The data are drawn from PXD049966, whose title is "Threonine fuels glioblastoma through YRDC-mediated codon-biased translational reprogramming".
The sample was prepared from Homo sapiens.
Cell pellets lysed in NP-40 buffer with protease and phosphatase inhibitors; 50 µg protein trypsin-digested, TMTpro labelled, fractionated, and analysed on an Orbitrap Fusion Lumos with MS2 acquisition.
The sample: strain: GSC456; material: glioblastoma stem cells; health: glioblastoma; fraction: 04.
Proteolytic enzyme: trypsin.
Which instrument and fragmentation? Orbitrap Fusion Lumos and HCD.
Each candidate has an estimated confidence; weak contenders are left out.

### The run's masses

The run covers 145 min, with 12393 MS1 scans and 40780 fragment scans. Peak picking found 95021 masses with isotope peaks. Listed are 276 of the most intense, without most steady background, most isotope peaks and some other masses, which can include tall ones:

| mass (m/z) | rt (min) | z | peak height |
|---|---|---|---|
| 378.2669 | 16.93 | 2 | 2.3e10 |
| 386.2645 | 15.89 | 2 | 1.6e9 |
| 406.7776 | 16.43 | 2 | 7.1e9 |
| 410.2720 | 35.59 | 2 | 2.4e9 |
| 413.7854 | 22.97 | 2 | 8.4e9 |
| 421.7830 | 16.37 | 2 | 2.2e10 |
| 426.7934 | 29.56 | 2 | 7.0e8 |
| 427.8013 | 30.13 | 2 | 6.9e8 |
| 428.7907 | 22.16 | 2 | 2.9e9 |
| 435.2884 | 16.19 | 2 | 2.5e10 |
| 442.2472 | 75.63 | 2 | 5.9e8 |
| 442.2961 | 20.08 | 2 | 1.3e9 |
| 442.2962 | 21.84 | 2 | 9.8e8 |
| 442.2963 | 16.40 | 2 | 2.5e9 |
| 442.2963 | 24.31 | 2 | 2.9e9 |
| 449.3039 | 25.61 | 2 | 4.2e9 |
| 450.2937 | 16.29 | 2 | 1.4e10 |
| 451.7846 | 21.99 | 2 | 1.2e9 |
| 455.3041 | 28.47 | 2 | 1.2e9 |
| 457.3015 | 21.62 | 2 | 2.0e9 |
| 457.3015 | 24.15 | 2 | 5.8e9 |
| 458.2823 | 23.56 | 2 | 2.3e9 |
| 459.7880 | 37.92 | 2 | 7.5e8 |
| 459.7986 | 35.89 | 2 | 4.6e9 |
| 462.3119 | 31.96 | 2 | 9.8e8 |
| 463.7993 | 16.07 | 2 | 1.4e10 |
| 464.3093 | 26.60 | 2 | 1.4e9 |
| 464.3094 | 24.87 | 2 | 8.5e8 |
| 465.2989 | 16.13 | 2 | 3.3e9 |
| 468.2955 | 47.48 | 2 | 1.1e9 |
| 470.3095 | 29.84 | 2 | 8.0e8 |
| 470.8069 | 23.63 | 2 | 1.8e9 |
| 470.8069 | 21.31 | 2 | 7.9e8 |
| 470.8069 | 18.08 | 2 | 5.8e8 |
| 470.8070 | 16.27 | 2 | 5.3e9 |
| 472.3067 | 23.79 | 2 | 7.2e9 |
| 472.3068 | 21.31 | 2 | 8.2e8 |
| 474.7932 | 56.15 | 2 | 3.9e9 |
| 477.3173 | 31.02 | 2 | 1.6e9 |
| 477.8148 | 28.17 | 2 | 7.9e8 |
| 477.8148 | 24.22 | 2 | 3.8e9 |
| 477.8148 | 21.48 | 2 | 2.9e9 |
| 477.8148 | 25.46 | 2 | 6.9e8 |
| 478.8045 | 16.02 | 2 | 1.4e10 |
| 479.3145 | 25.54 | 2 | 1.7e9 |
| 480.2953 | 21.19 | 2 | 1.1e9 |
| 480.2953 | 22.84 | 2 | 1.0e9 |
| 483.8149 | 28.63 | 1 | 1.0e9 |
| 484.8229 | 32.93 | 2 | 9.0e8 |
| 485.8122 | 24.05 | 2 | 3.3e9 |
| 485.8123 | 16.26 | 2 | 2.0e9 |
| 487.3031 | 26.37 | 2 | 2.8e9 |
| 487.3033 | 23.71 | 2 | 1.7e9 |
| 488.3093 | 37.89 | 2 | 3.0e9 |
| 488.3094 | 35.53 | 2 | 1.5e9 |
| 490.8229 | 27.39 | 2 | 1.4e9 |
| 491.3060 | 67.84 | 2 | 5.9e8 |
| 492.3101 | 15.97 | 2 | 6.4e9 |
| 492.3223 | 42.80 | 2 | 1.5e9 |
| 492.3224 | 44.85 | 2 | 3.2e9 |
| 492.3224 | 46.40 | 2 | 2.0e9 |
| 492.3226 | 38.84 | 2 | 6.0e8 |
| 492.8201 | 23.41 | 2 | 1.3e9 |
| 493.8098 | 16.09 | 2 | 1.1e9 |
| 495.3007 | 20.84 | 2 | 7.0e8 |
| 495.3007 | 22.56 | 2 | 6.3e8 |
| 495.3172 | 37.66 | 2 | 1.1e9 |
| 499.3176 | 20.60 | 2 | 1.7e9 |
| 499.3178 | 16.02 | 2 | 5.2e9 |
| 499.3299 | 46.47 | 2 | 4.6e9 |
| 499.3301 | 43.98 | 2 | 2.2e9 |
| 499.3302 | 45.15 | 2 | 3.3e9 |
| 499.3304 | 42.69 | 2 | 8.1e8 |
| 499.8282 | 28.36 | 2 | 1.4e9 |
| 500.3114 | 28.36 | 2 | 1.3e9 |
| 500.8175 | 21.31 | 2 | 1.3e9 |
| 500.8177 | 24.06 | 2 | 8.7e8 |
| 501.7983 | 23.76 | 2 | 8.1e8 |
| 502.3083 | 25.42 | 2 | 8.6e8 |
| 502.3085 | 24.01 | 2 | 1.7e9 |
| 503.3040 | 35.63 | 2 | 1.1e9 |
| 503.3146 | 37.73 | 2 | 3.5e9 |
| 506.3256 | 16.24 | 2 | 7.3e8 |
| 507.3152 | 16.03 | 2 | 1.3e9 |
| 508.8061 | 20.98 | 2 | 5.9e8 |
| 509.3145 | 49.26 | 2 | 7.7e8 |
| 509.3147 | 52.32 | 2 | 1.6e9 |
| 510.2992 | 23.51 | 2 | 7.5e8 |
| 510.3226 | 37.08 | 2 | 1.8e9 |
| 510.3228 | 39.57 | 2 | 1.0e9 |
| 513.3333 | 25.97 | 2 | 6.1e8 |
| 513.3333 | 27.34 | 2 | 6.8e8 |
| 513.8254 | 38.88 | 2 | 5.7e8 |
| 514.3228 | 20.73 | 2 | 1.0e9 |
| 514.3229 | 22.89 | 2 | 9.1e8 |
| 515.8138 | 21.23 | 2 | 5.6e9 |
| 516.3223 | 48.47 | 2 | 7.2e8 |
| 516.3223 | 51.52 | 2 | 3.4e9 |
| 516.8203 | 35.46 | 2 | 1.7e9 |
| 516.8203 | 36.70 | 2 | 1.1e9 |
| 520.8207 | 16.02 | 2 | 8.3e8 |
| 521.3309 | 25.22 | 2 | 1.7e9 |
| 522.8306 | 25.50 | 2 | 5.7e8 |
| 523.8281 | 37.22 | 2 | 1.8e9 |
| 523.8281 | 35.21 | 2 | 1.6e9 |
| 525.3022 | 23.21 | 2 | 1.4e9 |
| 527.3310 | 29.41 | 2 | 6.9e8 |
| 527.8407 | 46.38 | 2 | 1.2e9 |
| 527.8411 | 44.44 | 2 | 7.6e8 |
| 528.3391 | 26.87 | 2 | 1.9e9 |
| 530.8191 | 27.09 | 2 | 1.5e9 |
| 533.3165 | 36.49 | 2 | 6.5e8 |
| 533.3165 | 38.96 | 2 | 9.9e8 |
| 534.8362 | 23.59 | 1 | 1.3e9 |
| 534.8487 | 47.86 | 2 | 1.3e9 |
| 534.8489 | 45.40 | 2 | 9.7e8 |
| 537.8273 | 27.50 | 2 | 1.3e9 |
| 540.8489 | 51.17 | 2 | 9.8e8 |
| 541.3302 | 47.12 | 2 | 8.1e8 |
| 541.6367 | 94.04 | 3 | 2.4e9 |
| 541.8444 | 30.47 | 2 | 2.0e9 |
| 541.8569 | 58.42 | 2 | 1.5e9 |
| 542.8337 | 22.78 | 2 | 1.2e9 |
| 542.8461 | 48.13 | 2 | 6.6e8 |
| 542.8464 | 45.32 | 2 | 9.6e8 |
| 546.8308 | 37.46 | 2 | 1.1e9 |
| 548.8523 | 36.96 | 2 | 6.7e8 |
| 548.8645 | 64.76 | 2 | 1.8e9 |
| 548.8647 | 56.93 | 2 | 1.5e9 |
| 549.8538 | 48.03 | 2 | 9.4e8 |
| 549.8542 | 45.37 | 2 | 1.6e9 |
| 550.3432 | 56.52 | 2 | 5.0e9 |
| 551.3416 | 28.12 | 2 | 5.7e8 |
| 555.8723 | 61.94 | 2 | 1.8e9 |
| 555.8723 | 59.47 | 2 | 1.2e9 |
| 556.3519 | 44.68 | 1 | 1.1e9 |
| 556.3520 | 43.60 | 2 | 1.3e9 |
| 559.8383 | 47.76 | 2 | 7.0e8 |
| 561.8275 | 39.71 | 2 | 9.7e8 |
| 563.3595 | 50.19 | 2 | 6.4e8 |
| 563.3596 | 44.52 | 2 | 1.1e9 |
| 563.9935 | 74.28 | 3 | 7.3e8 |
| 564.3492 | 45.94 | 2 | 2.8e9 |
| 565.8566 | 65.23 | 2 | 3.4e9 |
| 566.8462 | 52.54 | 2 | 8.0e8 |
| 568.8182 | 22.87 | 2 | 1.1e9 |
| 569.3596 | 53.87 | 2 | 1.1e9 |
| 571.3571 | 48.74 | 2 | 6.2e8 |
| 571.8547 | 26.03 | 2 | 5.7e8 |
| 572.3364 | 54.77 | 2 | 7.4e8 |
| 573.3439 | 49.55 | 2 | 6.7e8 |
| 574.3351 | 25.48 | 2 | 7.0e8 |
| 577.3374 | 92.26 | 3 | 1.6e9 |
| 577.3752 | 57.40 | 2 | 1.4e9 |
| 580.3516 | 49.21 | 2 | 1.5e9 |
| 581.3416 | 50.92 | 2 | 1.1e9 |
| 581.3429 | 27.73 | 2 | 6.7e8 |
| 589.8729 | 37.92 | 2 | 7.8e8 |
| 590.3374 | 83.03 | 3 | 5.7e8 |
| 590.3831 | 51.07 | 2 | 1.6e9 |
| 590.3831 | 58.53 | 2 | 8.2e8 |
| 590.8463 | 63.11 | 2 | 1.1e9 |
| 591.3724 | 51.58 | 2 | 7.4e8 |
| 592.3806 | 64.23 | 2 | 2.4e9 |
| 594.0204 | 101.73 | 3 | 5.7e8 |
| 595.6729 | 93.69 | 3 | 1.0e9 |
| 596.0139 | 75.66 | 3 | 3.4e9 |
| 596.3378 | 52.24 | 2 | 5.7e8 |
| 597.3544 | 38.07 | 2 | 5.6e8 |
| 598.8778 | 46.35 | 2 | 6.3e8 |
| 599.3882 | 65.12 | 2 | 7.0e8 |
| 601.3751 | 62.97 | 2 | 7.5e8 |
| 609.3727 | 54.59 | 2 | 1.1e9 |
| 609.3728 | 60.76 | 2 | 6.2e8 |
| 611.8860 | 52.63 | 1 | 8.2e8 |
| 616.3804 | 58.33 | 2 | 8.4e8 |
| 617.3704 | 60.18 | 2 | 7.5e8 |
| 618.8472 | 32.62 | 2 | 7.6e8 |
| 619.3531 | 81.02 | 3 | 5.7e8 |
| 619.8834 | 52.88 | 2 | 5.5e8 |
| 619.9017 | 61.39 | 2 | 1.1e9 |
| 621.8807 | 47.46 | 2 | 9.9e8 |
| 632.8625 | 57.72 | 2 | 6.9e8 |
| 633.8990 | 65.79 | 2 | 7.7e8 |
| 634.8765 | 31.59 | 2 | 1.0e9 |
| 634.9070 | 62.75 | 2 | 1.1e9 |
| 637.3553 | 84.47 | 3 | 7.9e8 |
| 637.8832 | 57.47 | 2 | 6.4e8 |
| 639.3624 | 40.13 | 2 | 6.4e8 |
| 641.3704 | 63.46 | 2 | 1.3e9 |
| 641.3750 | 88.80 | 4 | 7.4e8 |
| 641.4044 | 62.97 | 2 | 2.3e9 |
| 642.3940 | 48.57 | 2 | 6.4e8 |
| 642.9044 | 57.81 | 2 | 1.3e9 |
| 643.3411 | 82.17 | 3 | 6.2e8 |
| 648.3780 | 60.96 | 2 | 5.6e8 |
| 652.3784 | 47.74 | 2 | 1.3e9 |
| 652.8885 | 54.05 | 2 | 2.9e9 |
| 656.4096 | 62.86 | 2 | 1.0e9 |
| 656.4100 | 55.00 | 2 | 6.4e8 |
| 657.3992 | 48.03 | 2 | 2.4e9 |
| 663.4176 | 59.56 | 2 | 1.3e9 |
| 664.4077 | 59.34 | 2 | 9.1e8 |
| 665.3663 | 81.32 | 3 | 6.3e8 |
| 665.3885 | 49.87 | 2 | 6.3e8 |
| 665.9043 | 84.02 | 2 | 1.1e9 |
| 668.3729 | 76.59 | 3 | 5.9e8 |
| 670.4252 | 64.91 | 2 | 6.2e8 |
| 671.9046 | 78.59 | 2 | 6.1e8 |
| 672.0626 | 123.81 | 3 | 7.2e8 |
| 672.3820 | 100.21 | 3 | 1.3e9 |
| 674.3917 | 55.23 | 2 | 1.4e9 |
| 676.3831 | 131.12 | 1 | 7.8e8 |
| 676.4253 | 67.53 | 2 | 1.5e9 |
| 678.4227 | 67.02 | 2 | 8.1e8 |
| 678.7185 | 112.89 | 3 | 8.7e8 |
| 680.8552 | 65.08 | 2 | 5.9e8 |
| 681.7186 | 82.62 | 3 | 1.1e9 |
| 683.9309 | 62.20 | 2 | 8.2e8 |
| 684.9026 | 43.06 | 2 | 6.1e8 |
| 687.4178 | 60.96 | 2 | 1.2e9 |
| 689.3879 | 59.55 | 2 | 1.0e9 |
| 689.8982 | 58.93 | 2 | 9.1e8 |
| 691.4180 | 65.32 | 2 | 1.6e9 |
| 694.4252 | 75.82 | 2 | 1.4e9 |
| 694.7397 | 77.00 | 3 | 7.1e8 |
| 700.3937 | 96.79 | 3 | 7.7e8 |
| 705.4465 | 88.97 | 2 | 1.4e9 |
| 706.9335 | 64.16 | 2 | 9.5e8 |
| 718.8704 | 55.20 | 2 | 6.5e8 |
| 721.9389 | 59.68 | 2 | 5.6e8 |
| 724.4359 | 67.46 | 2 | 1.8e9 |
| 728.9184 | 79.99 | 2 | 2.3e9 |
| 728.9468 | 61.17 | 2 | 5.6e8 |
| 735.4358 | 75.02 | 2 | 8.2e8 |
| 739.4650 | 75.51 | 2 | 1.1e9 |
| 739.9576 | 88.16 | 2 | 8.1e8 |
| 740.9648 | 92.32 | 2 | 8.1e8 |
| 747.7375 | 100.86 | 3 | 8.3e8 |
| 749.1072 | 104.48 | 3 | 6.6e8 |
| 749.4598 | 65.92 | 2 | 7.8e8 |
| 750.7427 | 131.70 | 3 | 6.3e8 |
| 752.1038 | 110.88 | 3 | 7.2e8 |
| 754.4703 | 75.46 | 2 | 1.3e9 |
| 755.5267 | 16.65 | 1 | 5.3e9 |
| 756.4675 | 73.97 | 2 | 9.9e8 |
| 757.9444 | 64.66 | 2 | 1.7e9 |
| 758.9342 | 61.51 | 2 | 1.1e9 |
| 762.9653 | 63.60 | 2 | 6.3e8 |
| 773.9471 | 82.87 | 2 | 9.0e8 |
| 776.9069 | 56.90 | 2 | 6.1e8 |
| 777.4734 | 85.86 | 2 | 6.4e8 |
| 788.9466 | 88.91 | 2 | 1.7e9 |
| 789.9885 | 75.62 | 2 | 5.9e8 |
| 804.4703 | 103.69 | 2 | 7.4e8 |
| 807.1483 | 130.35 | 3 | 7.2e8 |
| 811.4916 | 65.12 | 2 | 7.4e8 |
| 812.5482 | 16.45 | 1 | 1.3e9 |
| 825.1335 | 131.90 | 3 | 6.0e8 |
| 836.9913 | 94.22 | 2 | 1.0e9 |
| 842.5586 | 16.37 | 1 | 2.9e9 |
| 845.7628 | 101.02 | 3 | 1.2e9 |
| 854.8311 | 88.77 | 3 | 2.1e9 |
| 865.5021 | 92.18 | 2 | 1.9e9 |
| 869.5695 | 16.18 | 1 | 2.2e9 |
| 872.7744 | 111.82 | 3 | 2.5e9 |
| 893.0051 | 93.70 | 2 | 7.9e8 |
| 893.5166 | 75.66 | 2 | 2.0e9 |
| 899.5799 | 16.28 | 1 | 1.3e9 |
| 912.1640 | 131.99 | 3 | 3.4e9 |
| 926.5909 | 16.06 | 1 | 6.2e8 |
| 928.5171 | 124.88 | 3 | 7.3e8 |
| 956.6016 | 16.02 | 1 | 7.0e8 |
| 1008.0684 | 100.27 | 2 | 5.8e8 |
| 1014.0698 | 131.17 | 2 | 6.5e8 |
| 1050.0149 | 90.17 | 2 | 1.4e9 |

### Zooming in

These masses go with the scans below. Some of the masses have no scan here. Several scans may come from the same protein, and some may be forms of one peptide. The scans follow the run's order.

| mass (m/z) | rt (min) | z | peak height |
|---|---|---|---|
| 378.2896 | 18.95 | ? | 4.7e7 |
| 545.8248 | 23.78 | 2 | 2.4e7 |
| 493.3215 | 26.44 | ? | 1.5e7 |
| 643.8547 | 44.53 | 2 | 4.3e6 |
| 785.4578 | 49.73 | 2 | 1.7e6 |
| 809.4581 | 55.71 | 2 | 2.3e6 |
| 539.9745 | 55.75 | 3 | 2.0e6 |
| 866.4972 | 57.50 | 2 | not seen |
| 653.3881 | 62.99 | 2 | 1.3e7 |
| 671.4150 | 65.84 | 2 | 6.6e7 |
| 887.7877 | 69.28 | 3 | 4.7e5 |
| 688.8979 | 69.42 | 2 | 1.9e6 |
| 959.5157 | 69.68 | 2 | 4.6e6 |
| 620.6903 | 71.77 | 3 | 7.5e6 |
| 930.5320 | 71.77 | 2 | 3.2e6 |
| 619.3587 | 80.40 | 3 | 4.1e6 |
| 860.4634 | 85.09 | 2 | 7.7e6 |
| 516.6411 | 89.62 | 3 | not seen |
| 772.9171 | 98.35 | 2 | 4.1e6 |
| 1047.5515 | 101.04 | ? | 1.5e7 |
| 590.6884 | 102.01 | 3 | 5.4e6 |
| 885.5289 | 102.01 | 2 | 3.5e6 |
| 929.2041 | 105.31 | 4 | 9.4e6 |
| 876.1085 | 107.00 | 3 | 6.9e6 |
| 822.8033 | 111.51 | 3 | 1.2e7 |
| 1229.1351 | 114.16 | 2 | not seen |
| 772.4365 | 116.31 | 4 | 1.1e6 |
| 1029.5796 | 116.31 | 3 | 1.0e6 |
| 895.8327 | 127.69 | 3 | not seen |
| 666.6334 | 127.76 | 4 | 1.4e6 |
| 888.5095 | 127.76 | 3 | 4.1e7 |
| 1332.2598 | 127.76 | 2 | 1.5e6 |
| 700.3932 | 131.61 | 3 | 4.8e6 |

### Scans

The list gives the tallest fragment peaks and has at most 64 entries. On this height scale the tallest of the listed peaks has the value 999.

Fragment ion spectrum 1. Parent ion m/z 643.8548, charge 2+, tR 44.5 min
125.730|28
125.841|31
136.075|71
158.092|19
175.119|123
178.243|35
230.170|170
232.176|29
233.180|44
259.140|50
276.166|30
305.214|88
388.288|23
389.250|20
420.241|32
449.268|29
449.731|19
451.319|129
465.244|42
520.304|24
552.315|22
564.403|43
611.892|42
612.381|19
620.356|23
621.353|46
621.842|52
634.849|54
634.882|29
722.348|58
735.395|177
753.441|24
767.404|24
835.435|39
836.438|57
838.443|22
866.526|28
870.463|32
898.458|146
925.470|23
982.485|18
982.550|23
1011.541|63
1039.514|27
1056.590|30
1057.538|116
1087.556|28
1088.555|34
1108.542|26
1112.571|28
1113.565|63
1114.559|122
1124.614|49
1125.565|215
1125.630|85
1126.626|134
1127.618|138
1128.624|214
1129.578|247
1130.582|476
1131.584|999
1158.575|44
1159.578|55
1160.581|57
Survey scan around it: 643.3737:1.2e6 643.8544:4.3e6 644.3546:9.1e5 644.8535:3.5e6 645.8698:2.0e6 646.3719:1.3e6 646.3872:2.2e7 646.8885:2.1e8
Top hit: [TMTpro]-GSATNYITR - very high
Peak labels:
735.395,b_5
898.458,b_6
175.119,y_1
305.214,tag ion
136.075,immonium Y
1011.541,b_7
634.849,prec-H2O 2+
259.140,y_2-NH3
621.353,b_4
870.463,a_6
276.166,y_2
449.268,b_2
767.404,y_6
520.304,b_3
925.470,y_8
838.443,y_7
552.315,y_4
389.250,y_3
158.092,y_1-NH3

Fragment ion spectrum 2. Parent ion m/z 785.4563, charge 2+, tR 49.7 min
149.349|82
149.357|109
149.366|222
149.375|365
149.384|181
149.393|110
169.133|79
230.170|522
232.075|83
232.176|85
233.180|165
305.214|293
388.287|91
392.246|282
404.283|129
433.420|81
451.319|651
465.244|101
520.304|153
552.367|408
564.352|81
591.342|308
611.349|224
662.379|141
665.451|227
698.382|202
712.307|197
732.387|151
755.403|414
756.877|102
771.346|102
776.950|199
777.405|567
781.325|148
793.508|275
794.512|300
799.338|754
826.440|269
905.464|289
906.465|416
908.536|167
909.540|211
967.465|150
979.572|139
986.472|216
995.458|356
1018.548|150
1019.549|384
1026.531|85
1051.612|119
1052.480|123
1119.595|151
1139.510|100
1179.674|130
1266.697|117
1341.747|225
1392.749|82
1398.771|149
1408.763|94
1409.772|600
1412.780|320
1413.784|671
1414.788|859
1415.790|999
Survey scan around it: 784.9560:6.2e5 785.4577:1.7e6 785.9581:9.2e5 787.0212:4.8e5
Top hit: [TMTpro]-SQAADQITK[TMTpro] - very high
Peak labels:
451.319,y_1
777.405,b_5
552.367,y_2
591.342,b_3
305.214,tag ion
905.464,b_6
392.246,b_1
793.508,y_4
665.451,y_3
776.950,prec-NH3 2+
908.536,y_5
520.304,b_2
1119.595,b_8
1018.548,b_7
662.379,b_4
979.572,y_6

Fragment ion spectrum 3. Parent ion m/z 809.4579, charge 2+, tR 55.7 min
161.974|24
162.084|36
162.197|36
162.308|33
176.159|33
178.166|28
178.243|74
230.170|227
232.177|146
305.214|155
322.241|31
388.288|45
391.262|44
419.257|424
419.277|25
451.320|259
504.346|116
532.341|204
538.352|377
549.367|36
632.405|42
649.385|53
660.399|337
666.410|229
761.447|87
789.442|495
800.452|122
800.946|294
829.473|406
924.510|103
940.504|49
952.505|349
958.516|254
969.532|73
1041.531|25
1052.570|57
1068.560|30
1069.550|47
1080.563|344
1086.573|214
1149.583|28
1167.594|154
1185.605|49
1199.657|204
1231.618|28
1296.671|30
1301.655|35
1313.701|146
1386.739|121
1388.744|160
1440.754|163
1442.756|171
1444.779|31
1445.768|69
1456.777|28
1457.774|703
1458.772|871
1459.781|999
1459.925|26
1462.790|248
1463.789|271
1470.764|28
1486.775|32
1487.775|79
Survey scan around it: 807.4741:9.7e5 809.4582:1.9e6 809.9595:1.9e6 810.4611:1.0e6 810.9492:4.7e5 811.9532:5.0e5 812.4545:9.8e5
Top hit: [TMTpro]-NLQEYQSK[TMTpro] - very high
Peak labels:
789.442,b_4
419.257,b_1
829.473,y_4
538.352,y_2
952.505,b_5
1080.563,b_6
660.399,b_3
800.946,prec-NH3 2+
451.320,y_1
958.516,y_5
666.410,y_3
1086.573,y_6
1199.657,y_7
532.341,b_2
305.214,tag ion
1167.594,b_7
800.452,prec-H2O 2+
504.346,a_2
924.510,a_5
761.447,a_4
1052.570,a_6
649.385,y_3-NH3
940.504,y_5-H2O
1069.550,y_6-NH3
391.262,a_1
632.405,a_3
1068.560,y_6-H2O
1149.583,b_7-H2O

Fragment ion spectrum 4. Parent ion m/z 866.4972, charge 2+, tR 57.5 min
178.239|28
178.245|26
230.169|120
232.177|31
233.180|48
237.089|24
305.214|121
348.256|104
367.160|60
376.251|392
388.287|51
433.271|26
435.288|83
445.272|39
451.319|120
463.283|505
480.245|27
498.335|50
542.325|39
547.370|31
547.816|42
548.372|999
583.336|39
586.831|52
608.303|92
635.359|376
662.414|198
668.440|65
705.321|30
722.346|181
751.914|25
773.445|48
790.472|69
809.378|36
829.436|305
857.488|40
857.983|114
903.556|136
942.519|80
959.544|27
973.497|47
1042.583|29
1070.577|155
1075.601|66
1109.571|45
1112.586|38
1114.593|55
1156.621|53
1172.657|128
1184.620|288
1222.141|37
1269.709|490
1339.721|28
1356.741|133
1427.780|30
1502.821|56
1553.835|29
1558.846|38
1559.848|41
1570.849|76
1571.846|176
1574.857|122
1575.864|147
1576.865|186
Top hit: [TMTpro]-ASPPGDLQNPK[TMTpro] - very high
Peak labels:
548.372,y_2
463.283,b_2
1269.709,y_9
376.251,b_1
635.359,y_9 2+
829.436,b_6
1184.620,b_9
662.414,y_3
1070.577,b_8
903.556,y_5
1356.741,y_10
1172.657,y_8
305.214,tag ion
451.319,y_1
857.983,prec-NH3 2+
348.256,a_1
608.303,internal PPGDLQ
435.288,a_2
942.519,b_7
790.472,y_4
1075.601,y_7
367.160,internal PPGD
1156.621,a_9
586.831,y_8 2+
773.445,y_4-NH3
857.488,prec-H2O 2+
542.325,b_3-H2O
445.272,b_2-H2O
1042.583,a_8
1339.721,y_10-NH3
480.245,internal PPGDL

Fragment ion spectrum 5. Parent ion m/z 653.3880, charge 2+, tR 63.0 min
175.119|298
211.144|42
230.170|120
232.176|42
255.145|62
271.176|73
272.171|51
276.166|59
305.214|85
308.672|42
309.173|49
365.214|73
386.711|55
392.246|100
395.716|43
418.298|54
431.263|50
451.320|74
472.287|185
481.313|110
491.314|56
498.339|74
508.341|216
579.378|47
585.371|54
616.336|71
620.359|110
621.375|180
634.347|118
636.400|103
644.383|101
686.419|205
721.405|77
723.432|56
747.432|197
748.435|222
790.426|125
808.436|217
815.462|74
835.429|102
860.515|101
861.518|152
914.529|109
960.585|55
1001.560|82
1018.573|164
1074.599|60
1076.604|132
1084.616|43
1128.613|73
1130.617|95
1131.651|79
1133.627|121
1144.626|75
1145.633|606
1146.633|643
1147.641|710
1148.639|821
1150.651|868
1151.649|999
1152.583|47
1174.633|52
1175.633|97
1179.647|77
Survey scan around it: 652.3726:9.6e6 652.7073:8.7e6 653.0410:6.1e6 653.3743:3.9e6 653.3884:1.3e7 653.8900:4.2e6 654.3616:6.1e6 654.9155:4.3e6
Top hit: [TMTpro]-SVETSPLLR - very high
Peak labels:
175.119,y_1
808.436,b_5
686.419,y_6
1018.573,b_7
790.426,b_5-H2O
481.313,y_4-NH3
620.359,b_3
914.529,y_8
644.383,prec-H2O 2+
392.246,b_1
305.214,tag ion
1131.651,b_8
721.405,b_4
815.462,y_7
498.339,y_4
271.176,y_2-NH3
491.314,b_2
585.371,y_5

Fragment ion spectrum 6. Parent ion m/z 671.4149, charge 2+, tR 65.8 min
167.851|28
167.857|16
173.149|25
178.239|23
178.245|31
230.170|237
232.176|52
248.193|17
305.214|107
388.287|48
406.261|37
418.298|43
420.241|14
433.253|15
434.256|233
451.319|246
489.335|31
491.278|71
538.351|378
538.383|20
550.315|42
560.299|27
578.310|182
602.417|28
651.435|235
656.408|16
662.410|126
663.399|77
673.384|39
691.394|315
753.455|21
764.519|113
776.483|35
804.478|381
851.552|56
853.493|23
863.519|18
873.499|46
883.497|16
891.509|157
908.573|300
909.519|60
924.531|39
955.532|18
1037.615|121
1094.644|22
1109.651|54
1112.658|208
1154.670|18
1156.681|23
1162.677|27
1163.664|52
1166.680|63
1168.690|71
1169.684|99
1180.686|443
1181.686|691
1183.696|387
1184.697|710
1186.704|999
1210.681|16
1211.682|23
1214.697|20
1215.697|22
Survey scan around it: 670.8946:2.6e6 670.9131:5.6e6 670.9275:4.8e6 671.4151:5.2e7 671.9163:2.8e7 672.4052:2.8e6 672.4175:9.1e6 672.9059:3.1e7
Top hit: [TMTpro]-EGSLLSK[TMTpro] - very high
Peak labels:
804.478,b_5
538.351,y_2
691.394,b_4
908.573,y_6
451.319,y_1
651.435,y_3
434.256,b_1
578.310,b_3
891.509,b_6
662.410,prec-H2O 2+
764.519,y_4
305.214,tag ion
663.399,a_4
491.278,b_2
851.552,y_5
873.499,b_6-H2O
550.315,a_3
673.384,b_4-H2O
406.261,a_1
776.483,a_5
560.299,b_3-H2O
863.519,a_6

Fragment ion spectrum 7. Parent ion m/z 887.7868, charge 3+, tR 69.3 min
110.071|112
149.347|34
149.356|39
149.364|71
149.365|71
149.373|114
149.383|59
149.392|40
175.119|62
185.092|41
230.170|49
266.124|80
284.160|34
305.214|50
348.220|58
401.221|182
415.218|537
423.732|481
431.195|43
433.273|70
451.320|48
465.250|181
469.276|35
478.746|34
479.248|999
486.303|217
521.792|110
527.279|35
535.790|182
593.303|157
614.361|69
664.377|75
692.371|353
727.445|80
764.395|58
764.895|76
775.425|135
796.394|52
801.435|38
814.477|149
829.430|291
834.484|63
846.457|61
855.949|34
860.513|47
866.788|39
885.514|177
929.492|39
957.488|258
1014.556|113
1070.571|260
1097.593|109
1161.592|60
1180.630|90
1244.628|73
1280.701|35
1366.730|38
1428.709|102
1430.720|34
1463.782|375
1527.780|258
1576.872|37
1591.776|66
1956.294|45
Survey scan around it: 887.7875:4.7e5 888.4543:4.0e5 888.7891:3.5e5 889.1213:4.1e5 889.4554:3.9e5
Top hit: [TMTpro]-QC[Carbamidomethyl]VHQIPSVM[Oxidation]M[Oxidation]EASIQPITR - very high
Peak labels:
479.248,b_5 2+
415.218,b_4 2+
692.371,b_3
829.430,b_4
1070.571,b_6
957.488,b_5
1527.780,y_14-CH4SO
486.303,y_4
535.790,b_6 2+
885.514,y_8
593.303,b_2
814.477,y_7
1014.556,y_9
110.071,immonium H
1097.593,y_10-CH4SO
266.124,internal HQ
727.445,y_6
764.895,y_14-CH4SO 2+ isotope
664.377,a_3
1244.628,y_11-CH4SO
433.273,b_1
614.361,y_5
1591.776,y_14
175.119,y_1
1161.592,y_10
764.395,y_14-CH4SO 2+
796.394,y_14 2+
305.214,tag ion
431.195,internal PSVM[Oxidation]
185.092,internal PS
929.492,a_5
801.435,a_4
469.276,y_4-NH3
527.279,b_6-NH3 2+
1430.720,y_13-CH4SO
284.160,internal PSV

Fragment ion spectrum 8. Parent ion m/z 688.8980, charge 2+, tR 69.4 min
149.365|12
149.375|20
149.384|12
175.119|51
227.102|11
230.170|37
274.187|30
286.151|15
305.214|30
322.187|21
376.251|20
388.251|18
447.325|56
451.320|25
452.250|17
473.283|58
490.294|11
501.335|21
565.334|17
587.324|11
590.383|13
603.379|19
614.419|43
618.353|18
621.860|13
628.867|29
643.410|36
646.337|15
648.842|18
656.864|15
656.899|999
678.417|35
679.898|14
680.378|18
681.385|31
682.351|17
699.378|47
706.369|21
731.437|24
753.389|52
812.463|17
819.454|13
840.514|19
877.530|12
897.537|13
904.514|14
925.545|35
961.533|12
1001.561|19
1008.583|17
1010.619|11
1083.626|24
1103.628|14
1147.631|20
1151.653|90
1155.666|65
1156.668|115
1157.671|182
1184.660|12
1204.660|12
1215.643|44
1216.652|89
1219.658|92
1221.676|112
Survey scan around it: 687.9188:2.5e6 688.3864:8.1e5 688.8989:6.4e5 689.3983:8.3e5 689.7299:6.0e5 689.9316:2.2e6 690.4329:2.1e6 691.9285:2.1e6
Top hit: [TMTpro]-M[Oxidation]ILPEGIQR - high
Peak labels:
656.899,prec-CH4SO 2+
473.283,y_4
175.119,y_1
699.378,y_6
614.419,b_3-CH4SO
678.417,b_3
925.545,y_8
305.214,tag ion
501.335,b_2-CH4SO
840.514,b_5-CH4SO
680.378,prec-NH3 2+
452.250,b_1
565.334,b_2
812.463,y_7
682.351,y_6-NH3
286.151,y_2-NH3
679.898,prec-H2O 2+
904.514,b_5
897.537,b_6-CH4SO
1184.660,b_8-H2O
961.533,b_6
1010.619,b_7-CH4SO

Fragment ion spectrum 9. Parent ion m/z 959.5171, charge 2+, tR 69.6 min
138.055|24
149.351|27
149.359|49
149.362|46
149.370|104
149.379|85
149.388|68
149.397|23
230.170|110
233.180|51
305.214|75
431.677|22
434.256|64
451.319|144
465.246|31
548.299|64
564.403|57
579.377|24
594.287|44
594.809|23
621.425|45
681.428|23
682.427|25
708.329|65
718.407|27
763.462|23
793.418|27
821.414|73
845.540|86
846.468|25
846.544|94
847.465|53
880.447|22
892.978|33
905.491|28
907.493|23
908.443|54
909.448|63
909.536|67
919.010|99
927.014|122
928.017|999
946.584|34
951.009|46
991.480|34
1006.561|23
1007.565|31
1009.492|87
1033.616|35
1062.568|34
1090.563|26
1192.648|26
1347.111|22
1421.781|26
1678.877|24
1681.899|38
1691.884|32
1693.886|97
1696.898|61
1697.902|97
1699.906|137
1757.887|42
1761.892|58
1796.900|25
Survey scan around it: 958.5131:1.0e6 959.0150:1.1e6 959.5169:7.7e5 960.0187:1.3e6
Top hit: [TMTpro]-C[Carbamidomethyl]ENLSTPTM[Oxidation]LK[TMTpro] - very high
Peak labels:
451.319,y_1
1009.492,b_6
845.540,y_5-CH4SO
305.214,tag ion
821.414,b_4
909.536,y_5
708.329,b_3
909.448,b_5 isotope
564.403,y_2
908.443,b_5
951.009,prec-NH3 2+
594.287,b_2
1033.616,y_7-CH4SO
946.584,y_6-CH4SO
991.480,b_6-H2O
465.246,b_1
793.418,a_4
880.447,a_5

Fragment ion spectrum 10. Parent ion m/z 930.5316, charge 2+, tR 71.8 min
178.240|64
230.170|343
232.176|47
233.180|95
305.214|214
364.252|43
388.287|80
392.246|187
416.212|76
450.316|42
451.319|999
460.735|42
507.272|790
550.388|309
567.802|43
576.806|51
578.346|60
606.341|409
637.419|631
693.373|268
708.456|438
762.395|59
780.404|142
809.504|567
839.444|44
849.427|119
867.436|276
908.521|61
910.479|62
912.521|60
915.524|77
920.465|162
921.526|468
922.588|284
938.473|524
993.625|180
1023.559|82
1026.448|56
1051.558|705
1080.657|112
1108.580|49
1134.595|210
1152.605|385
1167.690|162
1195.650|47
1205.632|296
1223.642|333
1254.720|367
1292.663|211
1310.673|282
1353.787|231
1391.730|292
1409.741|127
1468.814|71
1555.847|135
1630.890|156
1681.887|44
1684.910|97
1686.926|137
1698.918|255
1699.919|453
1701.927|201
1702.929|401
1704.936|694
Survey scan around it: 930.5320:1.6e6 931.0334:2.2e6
Top hit: [TMTpro]-SDVSSSALTASVK[TMTpro] - very high
Peak labels:
451.319,y_1
507.272,b_2
1051.558,b_8
637.419,y_3
809.504,y_5
938.473,b_7
921.526,prec-H2O 2+
708.456,y_4
606.341,b_3
1152.605,b_9
1254.720,y_10
1223.642,b_10
550.388,y_2
1205.632,b_10-H2O
1391.730,b_12-H2O
922.588,y_6
1310.673,b_11
867.436,b_6
693.373,b_4
1353.787,y_11
305.214,tag ion
1292.663,b_11-H2O
1134.595,b_9-H2O
392.246,b_1
993.625,y_7
920.465,b_7-H2O
1167.690,y_9
780.404,b_5
1409.741,b_12
849.427,b_6-H2O
1080.657,y_8
1023.559,a_8
1468.814,y_12
910.479,a_7
578.346,a_3
762.395,b_5-H2O
1195.650,a_10
839.444,a_6
364.252,a_1

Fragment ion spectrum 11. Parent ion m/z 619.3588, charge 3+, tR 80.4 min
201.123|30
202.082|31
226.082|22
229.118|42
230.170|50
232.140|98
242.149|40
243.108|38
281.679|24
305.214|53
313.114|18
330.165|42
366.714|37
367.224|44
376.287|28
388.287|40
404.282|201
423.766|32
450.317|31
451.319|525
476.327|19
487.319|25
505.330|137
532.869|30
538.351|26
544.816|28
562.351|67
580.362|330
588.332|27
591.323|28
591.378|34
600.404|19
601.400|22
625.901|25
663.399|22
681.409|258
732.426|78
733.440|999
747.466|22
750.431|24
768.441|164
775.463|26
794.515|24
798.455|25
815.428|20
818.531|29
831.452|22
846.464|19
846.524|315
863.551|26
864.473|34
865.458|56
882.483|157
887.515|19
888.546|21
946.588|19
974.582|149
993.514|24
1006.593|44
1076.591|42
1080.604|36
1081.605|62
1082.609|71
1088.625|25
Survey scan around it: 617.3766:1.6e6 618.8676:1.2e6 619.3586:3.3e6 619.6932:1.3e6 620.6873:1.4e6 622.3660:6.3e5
Top hit: [TMTpro]-VTLDLQNSTEK[TMTpro] - very high
Peak labels:
733.440,b_4
451.319,y_1
580.362,y_2
846.524,b_5
681.409,y_3
404.282,b_1
768.441,y_4
882.483,y_5
974.582,b_6
505.330,b_2
562.351,y_2-H2O
865.458,y_5-NH3
305.214,tag ion
330.165,internal TLD
229.118,internal LD
242.149,internal LQ
243.108,internal QN
864.473,y_5-H2O
202.082,internal NS
201.123,internal LD-CO
818.531,a_5
376.287,a_1
1088.625,b_7
487.319,b_2-H2O
993.514,y_6-NH3
281.679,y_2-H2O 2+
750.431,y_4-H2O
663.399,y_3-H2O
600.404,b_3-H2O
946.588,a_6

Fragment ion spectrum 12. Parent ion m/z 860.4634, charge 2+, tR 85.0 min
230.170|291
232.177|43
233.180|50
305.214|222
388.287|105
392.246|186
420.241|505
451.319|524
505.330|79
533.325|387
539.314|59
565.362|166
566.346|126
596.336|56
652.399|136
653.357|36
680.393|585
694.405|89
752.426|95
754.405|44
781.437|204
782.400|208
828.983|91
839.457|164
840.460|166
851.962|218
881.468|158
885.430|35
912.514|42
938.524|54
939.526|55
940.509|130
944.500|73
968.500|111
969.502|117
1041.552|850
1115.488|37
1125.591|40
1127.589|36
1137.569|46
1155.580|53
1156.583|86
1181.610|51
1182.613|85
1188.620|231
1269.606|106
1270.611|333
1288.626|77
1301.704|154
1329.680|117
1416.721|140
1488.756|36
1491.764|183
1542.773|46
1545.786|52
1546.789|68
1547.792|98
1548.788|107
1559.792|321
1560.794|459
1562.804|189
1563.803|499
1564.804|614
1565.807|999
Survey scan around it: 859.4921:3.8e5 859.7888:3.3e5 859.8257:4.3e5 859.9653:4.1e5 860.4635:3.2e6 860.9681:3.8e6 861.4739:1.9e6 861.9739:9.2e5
Top hit: [TMTpro]-SFGGEVSWDK[TMTpro] - very high
Peak labels:
451.319,y_1
305.214,tag ion
782.400,b_5
392.246,b_1
840.460,y_4 isotope
839.457,y_4
881.468,b_6
940.509,a_7
566.346,y_2
969.502,b_7 isotope
968.500,b_7
1269.606,b_9
752.426,y_3
539.314,b_2
596.336,b_3
939.526,y_5 isotope
938.524,y_5
1181.610,y_8
754.405,a_5
653.357,b_4

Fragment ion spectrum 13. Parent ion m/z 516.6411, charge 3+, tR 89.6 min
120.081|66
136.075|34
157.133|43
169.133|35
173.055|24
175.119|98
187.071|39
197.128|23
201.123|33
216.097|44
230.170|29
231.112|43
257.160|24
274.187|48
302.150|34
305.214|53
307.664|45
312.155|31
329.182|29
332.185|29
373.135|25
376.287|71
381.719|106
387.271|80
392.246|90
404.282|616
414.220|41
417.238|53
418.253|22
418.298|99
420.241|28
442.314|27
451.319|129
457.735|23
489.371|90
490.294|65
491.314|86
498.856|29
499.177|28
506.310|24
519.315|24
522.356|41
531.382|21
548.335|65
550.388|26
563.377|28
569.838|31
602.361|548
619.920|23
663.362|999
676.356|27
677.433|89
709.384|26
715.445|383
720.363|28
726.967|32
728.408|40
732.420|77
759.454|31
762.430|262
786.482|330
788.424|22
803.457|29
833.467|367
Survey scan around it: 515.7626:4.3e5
Top hit: [TMTpro]-SVGDVALSQIVR - very high
Peak labels:
663.362,b_4
602.361,y_5
715.445,y_6
833.467,b_6
786.482,y_7
762.430,b_5
175.119,y_1
392.246,b_1
491.314,b_2
387.271,y_3
548.335,b_3
305.214,tag ion
274.187,y_2
216.097,internal SQ
201.123,internal LS
329.182,internal LSQ
173.055,internal GD
257.160,y_2-NH3

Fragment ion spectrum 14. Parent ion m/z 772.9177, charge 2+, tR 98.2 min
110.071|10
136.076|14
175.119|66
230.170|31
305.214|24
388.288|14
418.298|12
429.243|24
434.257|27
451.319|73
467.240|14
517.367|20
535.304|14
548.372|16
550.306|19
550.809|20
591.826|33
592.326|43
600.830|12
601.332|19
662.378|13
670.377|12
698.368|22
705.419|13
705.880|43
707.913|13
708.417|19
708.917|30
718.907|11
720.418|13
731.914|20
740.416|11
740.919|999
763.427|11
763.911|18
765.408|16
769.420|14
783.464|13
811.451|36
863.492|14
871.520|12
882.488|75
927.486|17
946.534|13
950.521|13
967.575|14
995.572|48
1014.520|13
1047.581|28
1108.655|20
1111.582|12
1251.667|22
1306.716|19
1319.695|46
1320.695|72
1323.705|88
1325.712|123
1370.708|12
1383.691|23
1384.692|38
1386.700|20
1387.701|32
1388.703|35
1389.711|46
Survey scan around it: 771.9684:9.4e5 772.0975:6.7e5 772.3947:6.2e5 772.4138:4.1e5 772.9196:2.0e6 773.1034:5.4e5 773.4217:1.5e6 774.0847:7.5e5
Top hit: [TMTpro]-ETYLAILM[Oxidation]DR - high
Peak labels:
740.919,prec-CH4SO 2+
882.488,b_5
175.119,y_1
995.572,b_6
811.451,b_4
1047.581,y_9-CH4SO
434.257,b_1
305.214,tag ion
698.368,b_3
1108.655,b_7
1306.716,b_9-CH4SO
763.911,prec-H2O 2+
535.304,b_2
136.076,immonium Y
967.575,a_6
946.534,y_8-CH4SO
1370.708,b_9
670.377,a_3
1111.582,y_9

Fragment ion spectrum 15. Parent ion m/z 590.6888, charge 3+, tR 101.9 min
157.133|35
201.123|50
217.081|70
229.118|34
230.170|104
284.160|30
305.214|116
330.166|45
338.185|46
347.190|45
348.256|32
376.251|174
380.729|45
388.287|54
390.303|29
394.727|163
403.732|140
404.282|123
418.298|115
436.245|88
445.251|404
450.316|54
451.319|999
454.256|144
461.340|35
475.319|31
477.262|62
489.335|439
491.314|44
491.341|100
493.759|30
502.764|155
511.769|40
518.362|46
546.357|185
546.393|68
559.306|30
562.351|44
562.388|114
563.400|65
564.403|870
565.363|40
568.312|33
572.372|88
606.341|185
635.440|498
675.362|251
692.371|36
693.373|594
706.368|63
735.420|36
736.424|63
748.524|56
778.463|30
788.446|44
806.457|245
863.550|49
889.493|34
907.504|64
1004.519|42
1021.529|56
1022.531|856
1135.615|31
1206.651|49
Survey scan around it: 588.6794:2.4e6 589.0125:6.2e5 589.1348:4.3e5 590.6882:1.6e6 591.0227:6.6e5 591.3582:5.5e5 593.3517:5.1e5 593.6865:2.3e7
Top hit: [TMTpro]-VSDSLTDLALK[TMTpro] - very high
Peak labels:
451.319,y_1
564.403,y_2
1022.531,b_7
693.373,b_4
635.440,y_3
675.362,b_4-H2O
806.457,b_5
606.341,b_3
404.282,b_1
305.214,tag ion
217.081,internal TD
546.393,y_2-H2O
907.504,b_6
748.524,y_4
201.123,internal SL
863.550,y_5
1206.651,b_9
330.166,internal LTD
788.446,b_5-H2O
491.314,b_2
1004.519,b_7-H2O
229.118,internal DL
889.493,b_6-H2O
1135.615,b_8
778.463,a_5

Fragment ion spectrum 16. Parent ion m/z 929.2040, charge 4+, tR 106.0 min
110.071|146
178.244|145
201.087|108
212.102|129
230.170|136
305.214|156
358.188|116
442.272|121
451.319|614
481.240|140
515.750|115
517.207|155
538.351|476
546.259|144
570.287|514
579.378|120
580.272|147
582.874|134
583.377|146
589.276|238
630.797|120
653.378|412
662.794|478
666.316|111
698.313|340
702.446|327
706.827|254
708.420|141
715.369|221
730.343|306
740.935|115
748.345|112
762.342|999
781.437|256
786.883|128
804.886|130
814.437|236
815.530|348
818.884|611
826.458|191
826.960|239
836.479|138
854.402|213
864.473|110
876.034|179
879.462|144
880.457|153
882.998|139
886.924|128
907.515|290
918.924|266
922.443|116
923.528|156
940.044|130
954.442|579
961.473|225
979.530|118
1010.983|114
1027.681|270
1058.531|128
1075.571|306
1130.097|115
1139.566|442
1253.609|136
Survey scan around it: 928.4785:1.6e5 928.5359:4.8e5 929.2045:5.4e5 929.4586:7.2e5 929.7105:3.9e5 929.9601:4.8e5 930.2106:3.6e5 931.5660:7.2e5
Top hit: [TMTpro]-HSADVM[Dioxidation]SEMAQIAEALLQAGANPNM[Oxidation]QDSK[TMTpro] - low / [TMTpro]-HSADVMSEM[Dioxidation]AQIAEALLQAGANPNM[Oxidation]QDSK[TMTpro] - low
Too few site-determining ions to place the modification firmly.
Peak labels, taking the likeliest candidate:
762.342,b_11 2+
451.319,y_1
818.884,b_12 2+
954.442,b_15 2+
570.287,y_7 2+
662.794,b_9 2+
538.351,y_2
1139.566,y_7
653.378,y_3
698.313,b_10 2+
1075.571,y_7-CH4SO
918.924,b_14 2+
781.437,y_4
814.437,b_5
715.369,b_4
854.402,b_13 2+
305.214,tag ion
110.071,immonium H
1253.609,y_8
212.102,internal NP
442.272,b_1
358.188,b_4 2+
1010.983,b_16 2+
864.473,y_5-CH4SO
201.087,internal AE

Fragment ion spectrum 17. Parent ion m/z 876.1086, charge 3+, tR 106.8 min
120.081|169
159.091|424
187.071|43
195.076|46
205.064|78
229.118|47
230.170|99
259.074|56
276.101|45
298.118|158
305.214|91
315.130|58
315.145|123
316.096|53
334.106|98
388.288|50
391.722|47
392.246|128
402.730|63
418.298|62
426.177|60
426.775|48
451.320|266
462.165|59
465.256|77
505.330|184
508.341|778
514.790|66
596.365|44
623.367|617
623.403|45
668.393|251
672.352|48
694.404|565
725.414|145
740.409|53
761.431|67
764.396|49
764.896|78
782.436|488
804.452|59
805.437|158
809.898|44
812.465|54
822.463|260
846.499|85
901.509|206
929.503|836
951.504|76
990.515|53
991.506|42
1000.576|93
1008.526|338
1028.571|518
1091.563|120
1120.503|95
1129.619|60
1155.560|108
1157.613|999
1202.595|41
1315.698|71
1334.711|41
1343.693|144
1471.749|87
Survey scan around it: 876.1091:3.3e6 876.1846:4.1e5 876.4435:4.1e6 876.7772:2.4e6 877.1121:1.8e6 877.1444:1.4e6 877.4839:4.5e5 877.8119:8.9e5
Top hit: [TMTpro]-SLYGGFVEWQM[Oxidation]GEQADGK[TMTpro] - very high
Peak labels:
1157.613,b_8
929.503,b_6
508.341,y_2
623.367,y_3
694.404,y_4
1028.571,b_7
782.436,b_5
159.091,immonium W
1008.526,y_7
451.320,y_1
822.463,y_5
668.393,b_3
901.509,a_6
505.330,b_2
120.081,immonium F
805.437,y_5-NH3
725.414,b_4
1343.693,b_9
392.246,b_1
315.145,internal WQ
1091.563,y_8-CH4SO
1155.560,y_8
334.106,internal M[Oxidation]GE
1000.576,a_7
305.214,tag ion
1471.749,b_10
205.064,internal M[Oxidation]G
951.504,y_6
1315.698,a_9
402.730,y_5-H2O 2+
1129.619,a_8
804.452,y_5-H2O
462.165,internal QM[Oxidation]GE
315.130,internal GEQ
316.096,internal M[Oxidation]GE-H2O
990.515,y_7-H2O
229.118,internal VE
276.101,internal QM[Oxidation]
187.071,internal GE
991.506,y_7-NH3

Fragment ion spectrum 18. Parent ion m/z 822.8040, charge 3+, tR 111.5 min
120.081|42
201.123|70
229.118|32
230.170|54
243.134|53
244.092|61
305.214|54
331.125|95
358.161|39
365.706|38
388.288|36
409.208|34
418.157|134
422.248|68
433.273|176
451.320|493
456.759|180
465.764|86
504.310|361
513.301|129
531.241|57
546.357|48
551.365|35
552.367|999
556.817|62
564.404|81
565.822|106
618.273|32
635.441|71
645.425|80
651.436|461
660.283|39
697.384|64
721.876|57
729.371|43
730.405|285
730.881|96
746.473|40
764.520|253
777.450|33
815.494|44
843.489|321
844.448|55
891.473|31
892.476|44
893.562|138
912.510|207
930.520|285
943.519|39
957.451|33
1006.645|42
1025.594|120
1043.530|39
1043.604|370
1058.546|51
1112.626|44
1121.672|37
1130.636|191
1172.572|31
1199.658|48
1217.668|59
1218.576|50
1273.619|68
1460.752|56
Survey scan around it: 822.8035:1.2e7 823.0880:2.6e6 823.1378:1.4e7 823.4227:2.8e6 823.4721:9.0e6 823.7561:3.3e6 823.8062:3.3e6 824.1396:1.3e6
Top hit: [TMTpro]-QAPELSLSSQDLELVTK[TMTpro] - very high
Peak labels:
552.367,y_2
451.320,y_1
651.436,y_3
1043.604,b_7
504.310,b_2
843.489,b_5
930.520,b_6
730.405,b_4
764.520,y_4
912.510,b_6-H2O
1130.636,b_8
433.273,b_1
893.562,y_5
418.157,internal SSQD
1025.594,b_7-H2O
331.125,internal SQD
201.123,internal LS
244.092,internal QD
1217.668,b_9
1460.752,b_11
305.214,tag ion
243.134,internal EL
1199.658,b_9-H2O
1112.626,b_8-H2O
815.494,a_5
1006.645,y_6
358.161,internal DLE
1121.672,y_7
229.118,internal DL

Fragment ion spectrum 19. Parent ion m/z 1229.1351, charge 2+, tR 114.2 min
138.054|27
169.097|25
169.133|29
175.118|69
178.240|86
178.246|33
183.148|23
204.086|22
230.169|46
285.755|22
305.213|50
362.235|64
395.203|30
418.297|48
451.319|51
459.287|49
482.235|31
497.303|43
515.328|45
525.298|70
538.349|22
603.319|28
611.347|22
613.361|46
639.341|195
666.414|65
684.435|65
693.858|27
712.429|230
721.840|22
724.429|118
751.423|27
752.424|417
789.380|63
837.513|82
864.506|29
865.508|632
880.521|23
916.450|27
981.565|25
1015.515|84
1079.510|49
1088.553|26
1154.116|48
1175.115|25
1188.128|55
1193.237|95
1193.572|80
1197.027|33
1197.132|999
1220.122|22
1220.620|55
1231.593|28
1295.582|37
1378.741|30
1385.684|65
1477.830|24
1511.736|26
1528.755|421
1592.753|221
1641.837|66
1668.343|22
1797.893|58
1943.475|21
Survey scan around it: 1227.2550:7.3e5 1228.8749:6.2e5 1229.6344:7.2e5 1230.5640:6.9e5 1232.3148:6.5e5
Top hit: [TMTpro]-GYNLLPSITDVTM[Oxidation]ENNLSR - very high
Peak labels:
1197.132,prec-CH4SO 2+
865.508,b_5
1528.755,y_14-CH4SO
752.424,b_4
1592.753,y_14
639.341,b_3
724.429,a_4
1015.515,y_9-CH4SO
837.513,a_5
525.298,b_2
175.118,y_1
1641.837,y_15-CH4SO
362.235,b_1
1220.620,prec-NH3 2+
305.213,tag ion
1079.510,y_9
497.303,a_2
1295.582,y_11
1378.741,b_10
603.319,y_5
1231.593,y_11-CH4SO
916.450,y_8-CH4SO
1477.830,b_11
1220.122,prec-H2O 2+
611.347,a_3

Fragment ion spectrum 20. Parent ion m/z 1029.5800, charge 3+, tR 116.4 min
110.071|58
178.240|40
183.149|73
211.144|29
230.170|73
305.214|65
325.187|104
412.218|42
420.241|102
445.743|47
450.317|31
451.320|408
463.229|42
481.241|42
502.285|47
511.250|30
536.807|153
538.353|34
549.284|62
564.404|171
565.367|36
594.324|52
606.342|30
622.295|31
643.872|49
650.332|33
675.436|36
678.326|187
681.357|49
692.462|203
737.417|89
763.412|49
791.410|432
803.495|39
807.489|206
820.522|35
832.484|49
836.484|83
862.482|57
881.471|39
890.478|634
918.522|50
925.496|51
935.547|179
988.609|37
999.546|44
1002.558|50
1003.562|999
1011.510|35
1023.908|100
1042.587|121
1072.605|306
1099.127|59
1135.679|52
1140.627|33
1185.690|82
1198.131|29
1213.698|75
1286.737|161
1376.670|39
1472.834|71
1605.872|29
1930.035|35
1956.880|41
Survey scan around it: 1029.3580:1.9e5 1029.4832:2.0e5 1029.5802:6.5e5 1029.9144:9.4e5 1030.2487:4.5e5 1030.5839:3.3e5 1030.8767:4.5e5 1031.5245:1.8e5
Top hit: [TMTpro]-DEELVLPINSSLSVTLHQDQLK[TMTpro] - very high
Peak labels:
1003.562,b_6
890.478,b_5
791.410,b_4
451.320,y_1
1072.605,y_6
807.489,y_4
692.462,y_3
678.326,b_3
935.547,y_5
564.404,y_2
1286.737,y_8
536.807,y_6 2+
1042.587,y_16 2+
325.187,internal PIN
420.241,b_1
1023.908,prec-NH3 3+
1185.690,y_7
1213.698,b_8
183.149,internal LP-CO
1472.834,y_10
305.214,tag ion
549.284,b_2
1099.127,y_17 2+
110.071,immonium H
862.482,a_5
918.522,y_5-NH3
643.872,y_8 2+
763.412,a_4
412.218,internal PINS
675.436,y_3-NH3
650.332,a_3
1140.627,b_18 2+
1198.131,b_19 2+
211.144,internal LP

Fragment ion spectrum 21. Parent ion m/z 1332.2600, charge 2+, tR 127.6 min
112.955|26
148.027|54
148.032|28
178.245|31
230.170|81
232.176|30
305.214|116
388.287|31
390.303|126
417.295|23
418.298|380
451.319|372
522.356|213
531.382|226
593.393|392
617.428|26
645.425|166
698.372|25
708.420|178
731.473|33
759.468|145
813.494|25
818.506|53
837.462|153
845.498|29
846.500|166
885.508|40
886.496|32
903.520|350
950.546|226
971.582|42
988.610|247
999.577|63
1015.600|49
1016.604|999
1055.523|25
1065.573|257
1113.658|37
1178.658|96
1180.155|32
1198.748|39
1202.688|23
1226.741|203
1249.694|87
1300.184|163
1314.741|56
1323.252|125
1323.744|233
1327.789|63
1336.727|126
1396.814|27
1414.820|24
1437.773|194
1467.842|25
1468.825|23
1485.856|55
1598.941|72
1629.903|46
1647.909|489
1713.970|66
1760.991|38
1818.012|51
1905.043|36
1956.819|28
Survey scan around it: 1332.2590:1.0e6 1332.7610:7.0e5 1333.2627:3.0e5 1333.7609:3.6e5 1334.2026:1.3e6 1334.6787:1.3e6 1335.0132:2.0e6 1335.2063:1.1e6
Top hit: [TMTpro]-ILNNSGLPITSAIDLEDAAK[TMTpro] - very high
Peak labels:
1016.604,b_7
1647.909,y_13
593.393,y_3
418.298,b_1
451.319,y_1
903.520,b_6
1065.573,y_7
988.610,a_7
1323.744,prec-NH3 2+
950.546,y_6
531.382,b_2
522.356,y_2
1226.741,b_9
1437.773,y_11
708.420,y_4
846.500,b_5
645.425,b_3
837.462,y_5
759.468,b_4
390.303,a_1
1336.727,y_10
1323.252,prec-H2O 2+
305.214,tag ion
1178.658,y_8
1249.694,y_9
1598.941,b_13
1713.970,b_14
1327.789,b_10
999.577,b_7-NH3
1485.856,b_12
818.506,a_5
1818.012,y_15
1629.903,y_13-H2O
885.508,b_6-H2O
1198.748,a_9
1760.991,y_14
1113.658,b_8
1905.043,y_16
731.473,a_4
886.496,b_6-NH3
1396.814,b_11-H2O
617.428,a_3
1467.842,b_12-H2O
1414.820,b_11
1468.825,b_12-NH3

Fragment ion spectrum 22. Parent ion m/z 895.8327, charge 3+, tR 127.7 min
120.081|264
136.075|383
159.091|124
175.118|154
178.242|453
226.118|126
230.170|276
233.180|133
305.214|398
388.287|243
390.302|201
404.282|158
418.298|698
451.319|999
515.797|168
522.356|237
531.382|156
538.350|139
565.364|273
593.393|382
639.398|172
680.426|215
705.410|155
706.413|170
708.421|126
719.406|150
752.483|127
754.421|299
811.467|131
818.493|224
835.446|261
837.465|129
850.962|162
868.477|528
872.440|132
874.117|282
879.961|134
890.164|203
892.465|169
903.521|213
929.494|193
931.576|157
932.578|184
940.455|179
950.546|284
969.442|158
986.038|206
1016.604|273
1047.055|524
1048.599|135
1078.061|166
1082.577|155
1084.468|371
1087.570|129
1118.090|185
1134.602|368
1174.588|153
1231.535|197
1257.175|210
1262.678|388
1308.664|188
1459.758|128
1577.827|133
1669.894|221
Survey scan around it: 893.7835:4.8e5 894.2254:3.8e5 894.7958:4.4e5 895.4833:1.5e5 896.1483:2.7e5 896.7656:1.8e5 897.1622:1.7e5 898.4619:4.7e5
Compared with scan 21, the neutral mass is about 21.97 Da heavier. Shared peaks include scan 21's b_6, b_7, y_1, y_2, y_3, y_4, y_5 and y_6. Shifted by that mass: scan 21's y_11 to 1459.758, y_13 to 1669.894.
Top hit: [TMTpro]-ILNNSGLPITSAIDLEDAAK[TMTpro] with a sodium ion in place of a proton (+21.982 Da) (unlocalised) - high
Peak labels:
451.319,y_1
418.298,b_1
305.214,tag ion
593.393,y_3
1134.602,y_19 2+
950.546,y_6
1016.604,b_7
835.446,y_13 2+
522.356,y_2
1669.894,y_13
903.521,b_6
890.164,prec-NH3 3+
390.302,a_1
1078.061,y_18 2+
531.382,b_2
837.465,y_5
1459.758,y_11
708.421,y_4

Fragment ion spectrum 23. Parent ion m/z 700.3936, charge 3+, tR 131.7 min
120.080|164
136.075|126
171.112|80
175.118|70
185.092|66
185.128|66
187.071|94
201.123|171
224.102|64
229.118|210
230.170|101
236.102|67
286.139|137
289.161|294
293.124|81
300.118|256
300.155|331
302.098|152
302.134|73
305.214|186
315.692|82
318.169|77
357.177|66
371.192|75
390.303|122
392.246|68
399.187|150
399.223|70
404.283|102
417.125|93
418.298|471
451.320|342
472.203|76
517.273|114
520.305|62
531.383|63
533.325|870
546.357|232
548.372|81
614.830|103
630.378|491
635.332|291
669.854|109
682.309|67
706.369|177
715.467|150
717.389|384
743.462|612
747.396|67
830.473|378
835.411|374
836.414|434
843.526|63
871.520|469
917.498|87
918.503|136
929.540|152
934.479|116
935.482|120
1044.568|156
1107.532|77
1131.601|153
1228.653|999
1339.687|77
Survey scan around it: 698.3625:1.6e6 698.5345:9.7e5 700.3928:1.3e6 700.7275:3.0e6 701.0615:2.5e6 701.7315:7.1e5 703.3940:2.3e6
Top hit: [TMTpro]-LDPIQPSDVLSLLDNR - very high
Peak labels:
1228.653,y_11
533.325,b_2
743.462,b_4
630.378,b_3
418.298,b_1
871.520,b_5
717.389,y_6
830.473,y_7
289.161,y_2
300.118,internal PSD
229.118,internal LD
305.214,tag ion
201.123,internal LS
1044.568,y_9
1131.601,y_10
929.540,y_8
715.467,a_4
399.187,internal PSDV
390.303,a_1
517.273,y_4
669.854,y_12-H2O 2+
614.830,y_11 2+
1339.687,y_12-NH3
302.134,internal SDV
175.118,y_1
185.092,internal PS
843.526,a_5

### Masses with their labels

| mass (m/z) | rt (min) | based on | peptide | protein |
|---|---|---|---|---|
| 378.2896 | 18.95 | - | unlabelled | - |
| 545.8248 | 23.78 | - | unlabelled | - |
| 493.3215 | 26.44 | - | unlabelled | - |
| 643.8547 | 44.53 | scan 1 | [TMTpro]-GSATNYITR | PES1 |
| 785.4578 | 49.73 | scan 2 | [TMTpro]-SQAADQITK[TMTpro] | SUCLG2 |
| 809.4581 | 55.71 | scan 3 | [TMTpro]-NLQEYQSK[TMTpro] | SUCLG2 |
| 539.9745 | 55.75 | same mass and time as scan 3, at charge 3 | [TMTpro]-NLQEYQSK[TMTpro] | SUCLG2 |
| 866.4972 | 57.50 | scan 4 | [TMTpro]-ASPPGDLQNPK[TMTpro] | DFFA |
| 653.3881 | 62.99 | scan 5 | [TMTpro]-SVETSPLLR | MVD |
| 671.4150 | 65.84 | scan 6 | [TMTpro]-EGSLLSK[TMTpro] | DFFA |
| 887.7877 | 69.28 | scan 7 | [TMTpro]-QC[Carbamidomethyl]VHQIPSVM[Oxidation]M[Oxidation]EASIQPITR | ASCC3 |
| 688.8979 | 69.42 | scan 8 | [TMTpro]-M[Oxidation]ILPEGIQR | ASCC3 |
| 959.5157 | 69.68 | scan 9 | [TMTpro]-C[Carbamidomethyl]ENLSTPTM[Oxidation]LK[TMTpro] | HTT |
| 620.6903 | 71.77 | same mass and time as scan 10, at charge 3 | [TMTpro]-SDVSSSALTASVK[TMTpro] | HTT |
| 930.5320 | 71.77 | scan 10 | [TMTpro]-SDVSSSALTASVK[TMTpro] | HTT |
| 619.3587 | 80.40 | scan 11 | [TMTpro]-VTLDLQNSTEK[TMTpro] | HTT |
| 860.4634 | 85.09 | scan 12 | [TMTpro]-SFGGEVSWDK[TMTpro] | PES1 |
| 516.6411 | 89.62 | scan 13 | [TMTpro]-SVGDVALSQIVR | ASCC3 |
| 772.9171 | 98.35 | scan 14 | [TMTpro]-ETYLAILM[Oxidation]DR | SUCLG2 |
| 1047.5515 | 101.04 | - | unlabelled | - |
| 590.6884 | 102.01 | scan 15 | [TMTpro]-VSDSLTDLALK[TMTpro] | ASCC3 |
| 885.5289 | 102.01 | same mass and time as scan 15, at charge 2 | [TMTpro]-VSDSLTDLALK[TMTpro] | ASCC3 |
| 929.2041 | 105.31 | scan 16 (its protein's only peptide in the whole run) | [TMTpro]-HSADVM[Dioxidation]SEMAQIAEALLQAGANPNM[Oxidation]QDSK[TMTpro] (site uncertain) | ANKFY1 (rests on one peptide) |
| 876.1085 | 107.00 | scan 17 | [TMTpro]-SLYGGFVEWQM[Oxidation]GEQADGK[TMTpro] | MVD |
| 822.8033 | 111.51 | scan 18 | [TMTpro]-QAPELSLSSQDLELVTK[TMTpro] | DFFA |
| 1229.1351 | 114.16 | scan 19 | [TMTpro]-GYNLLPSITDVTM[Oxidation]ENNLSR | HTT |
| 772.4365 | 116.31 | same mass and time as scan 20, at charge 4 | [TMTpro]-DEELVLPINSSLSVTLHQDQLK[TMTpro] | MVD |
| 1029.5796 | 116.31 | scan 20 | [TMTpro]-DEELVLPINSSLSVTLHQDQLK[TMTpro] | MVD |
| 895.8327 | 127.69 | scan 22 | [TMTpro]-ILNNSGLPITSAIDLEDAAK[TMTpro] with a sodium ion in place of a proton (+21.982 Da); the site is not settled | SUCLG2 |
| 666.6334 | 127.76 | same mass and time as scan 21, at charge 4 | [TMTpro]-ILNNSGLPITSAIDLEDAAK[TMTpro] | SUCLG2 |
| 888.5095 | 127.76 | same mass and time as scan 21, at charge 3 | [TMTpro]-ILNNSGLPITSAIDLEDAAK[TMTpro] | SUCLG2 |
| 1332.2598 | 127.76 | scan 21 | [TMTpro]-ILNNSGLPITSAIDLEDAAK[TMTpro] | SUCLG2 |
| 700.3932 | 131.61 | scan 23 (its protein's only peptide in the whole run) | [TMTpro]-LDPIQPSDVLSLLDNR | QSOX2 (rests on one peptide) |

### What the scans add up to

- Scans 1 and 12: 2 peptides of Pescadillo homolog (PES1, O00541). These scans cover residues 12-20 and 349-358 of its 588 residues.
- Scans 2, 3, 14, 21 and 22: 4 peptides of Succinate--CoA ligase [GDP-forming] subunit beta, mitochondrial (SUCLG2, Q96I99). These scans cover residues 39-46, 151-160, 219-227 and 404-423 of its 432 residues.
- Scans 4, 6 and 18: 3 peptides of DNA fragmentation factor subunit alpha (DFFA, O00273). These scans cover residues 202-208, 249-265 and 314-324 of its 331 residues.
- Scans 5, 17 and 20: 3 peptides of Diphosphomevalonate decarboxylase (MVD, P53602). These scans cover residues 28-49, 162-179 and 218-226 of its 400 residues.
- Scans 7, 8, 13 and 15: 4 peptides of Activating signal cointegrator 1 complex subunit 3 (ASCC3, Q8N3C0). These scans cover residues 424-432, 595-606, 1174-1193 and 2192-2202 of its 2202 residues.
- Scans 9, 10, 11 and 19: 4 peptides of Huntingtin (HTT, P42858). These scans cover residues 459-471, 986-1004, 1252-1262 and 1961-1971 of its 3142 residues.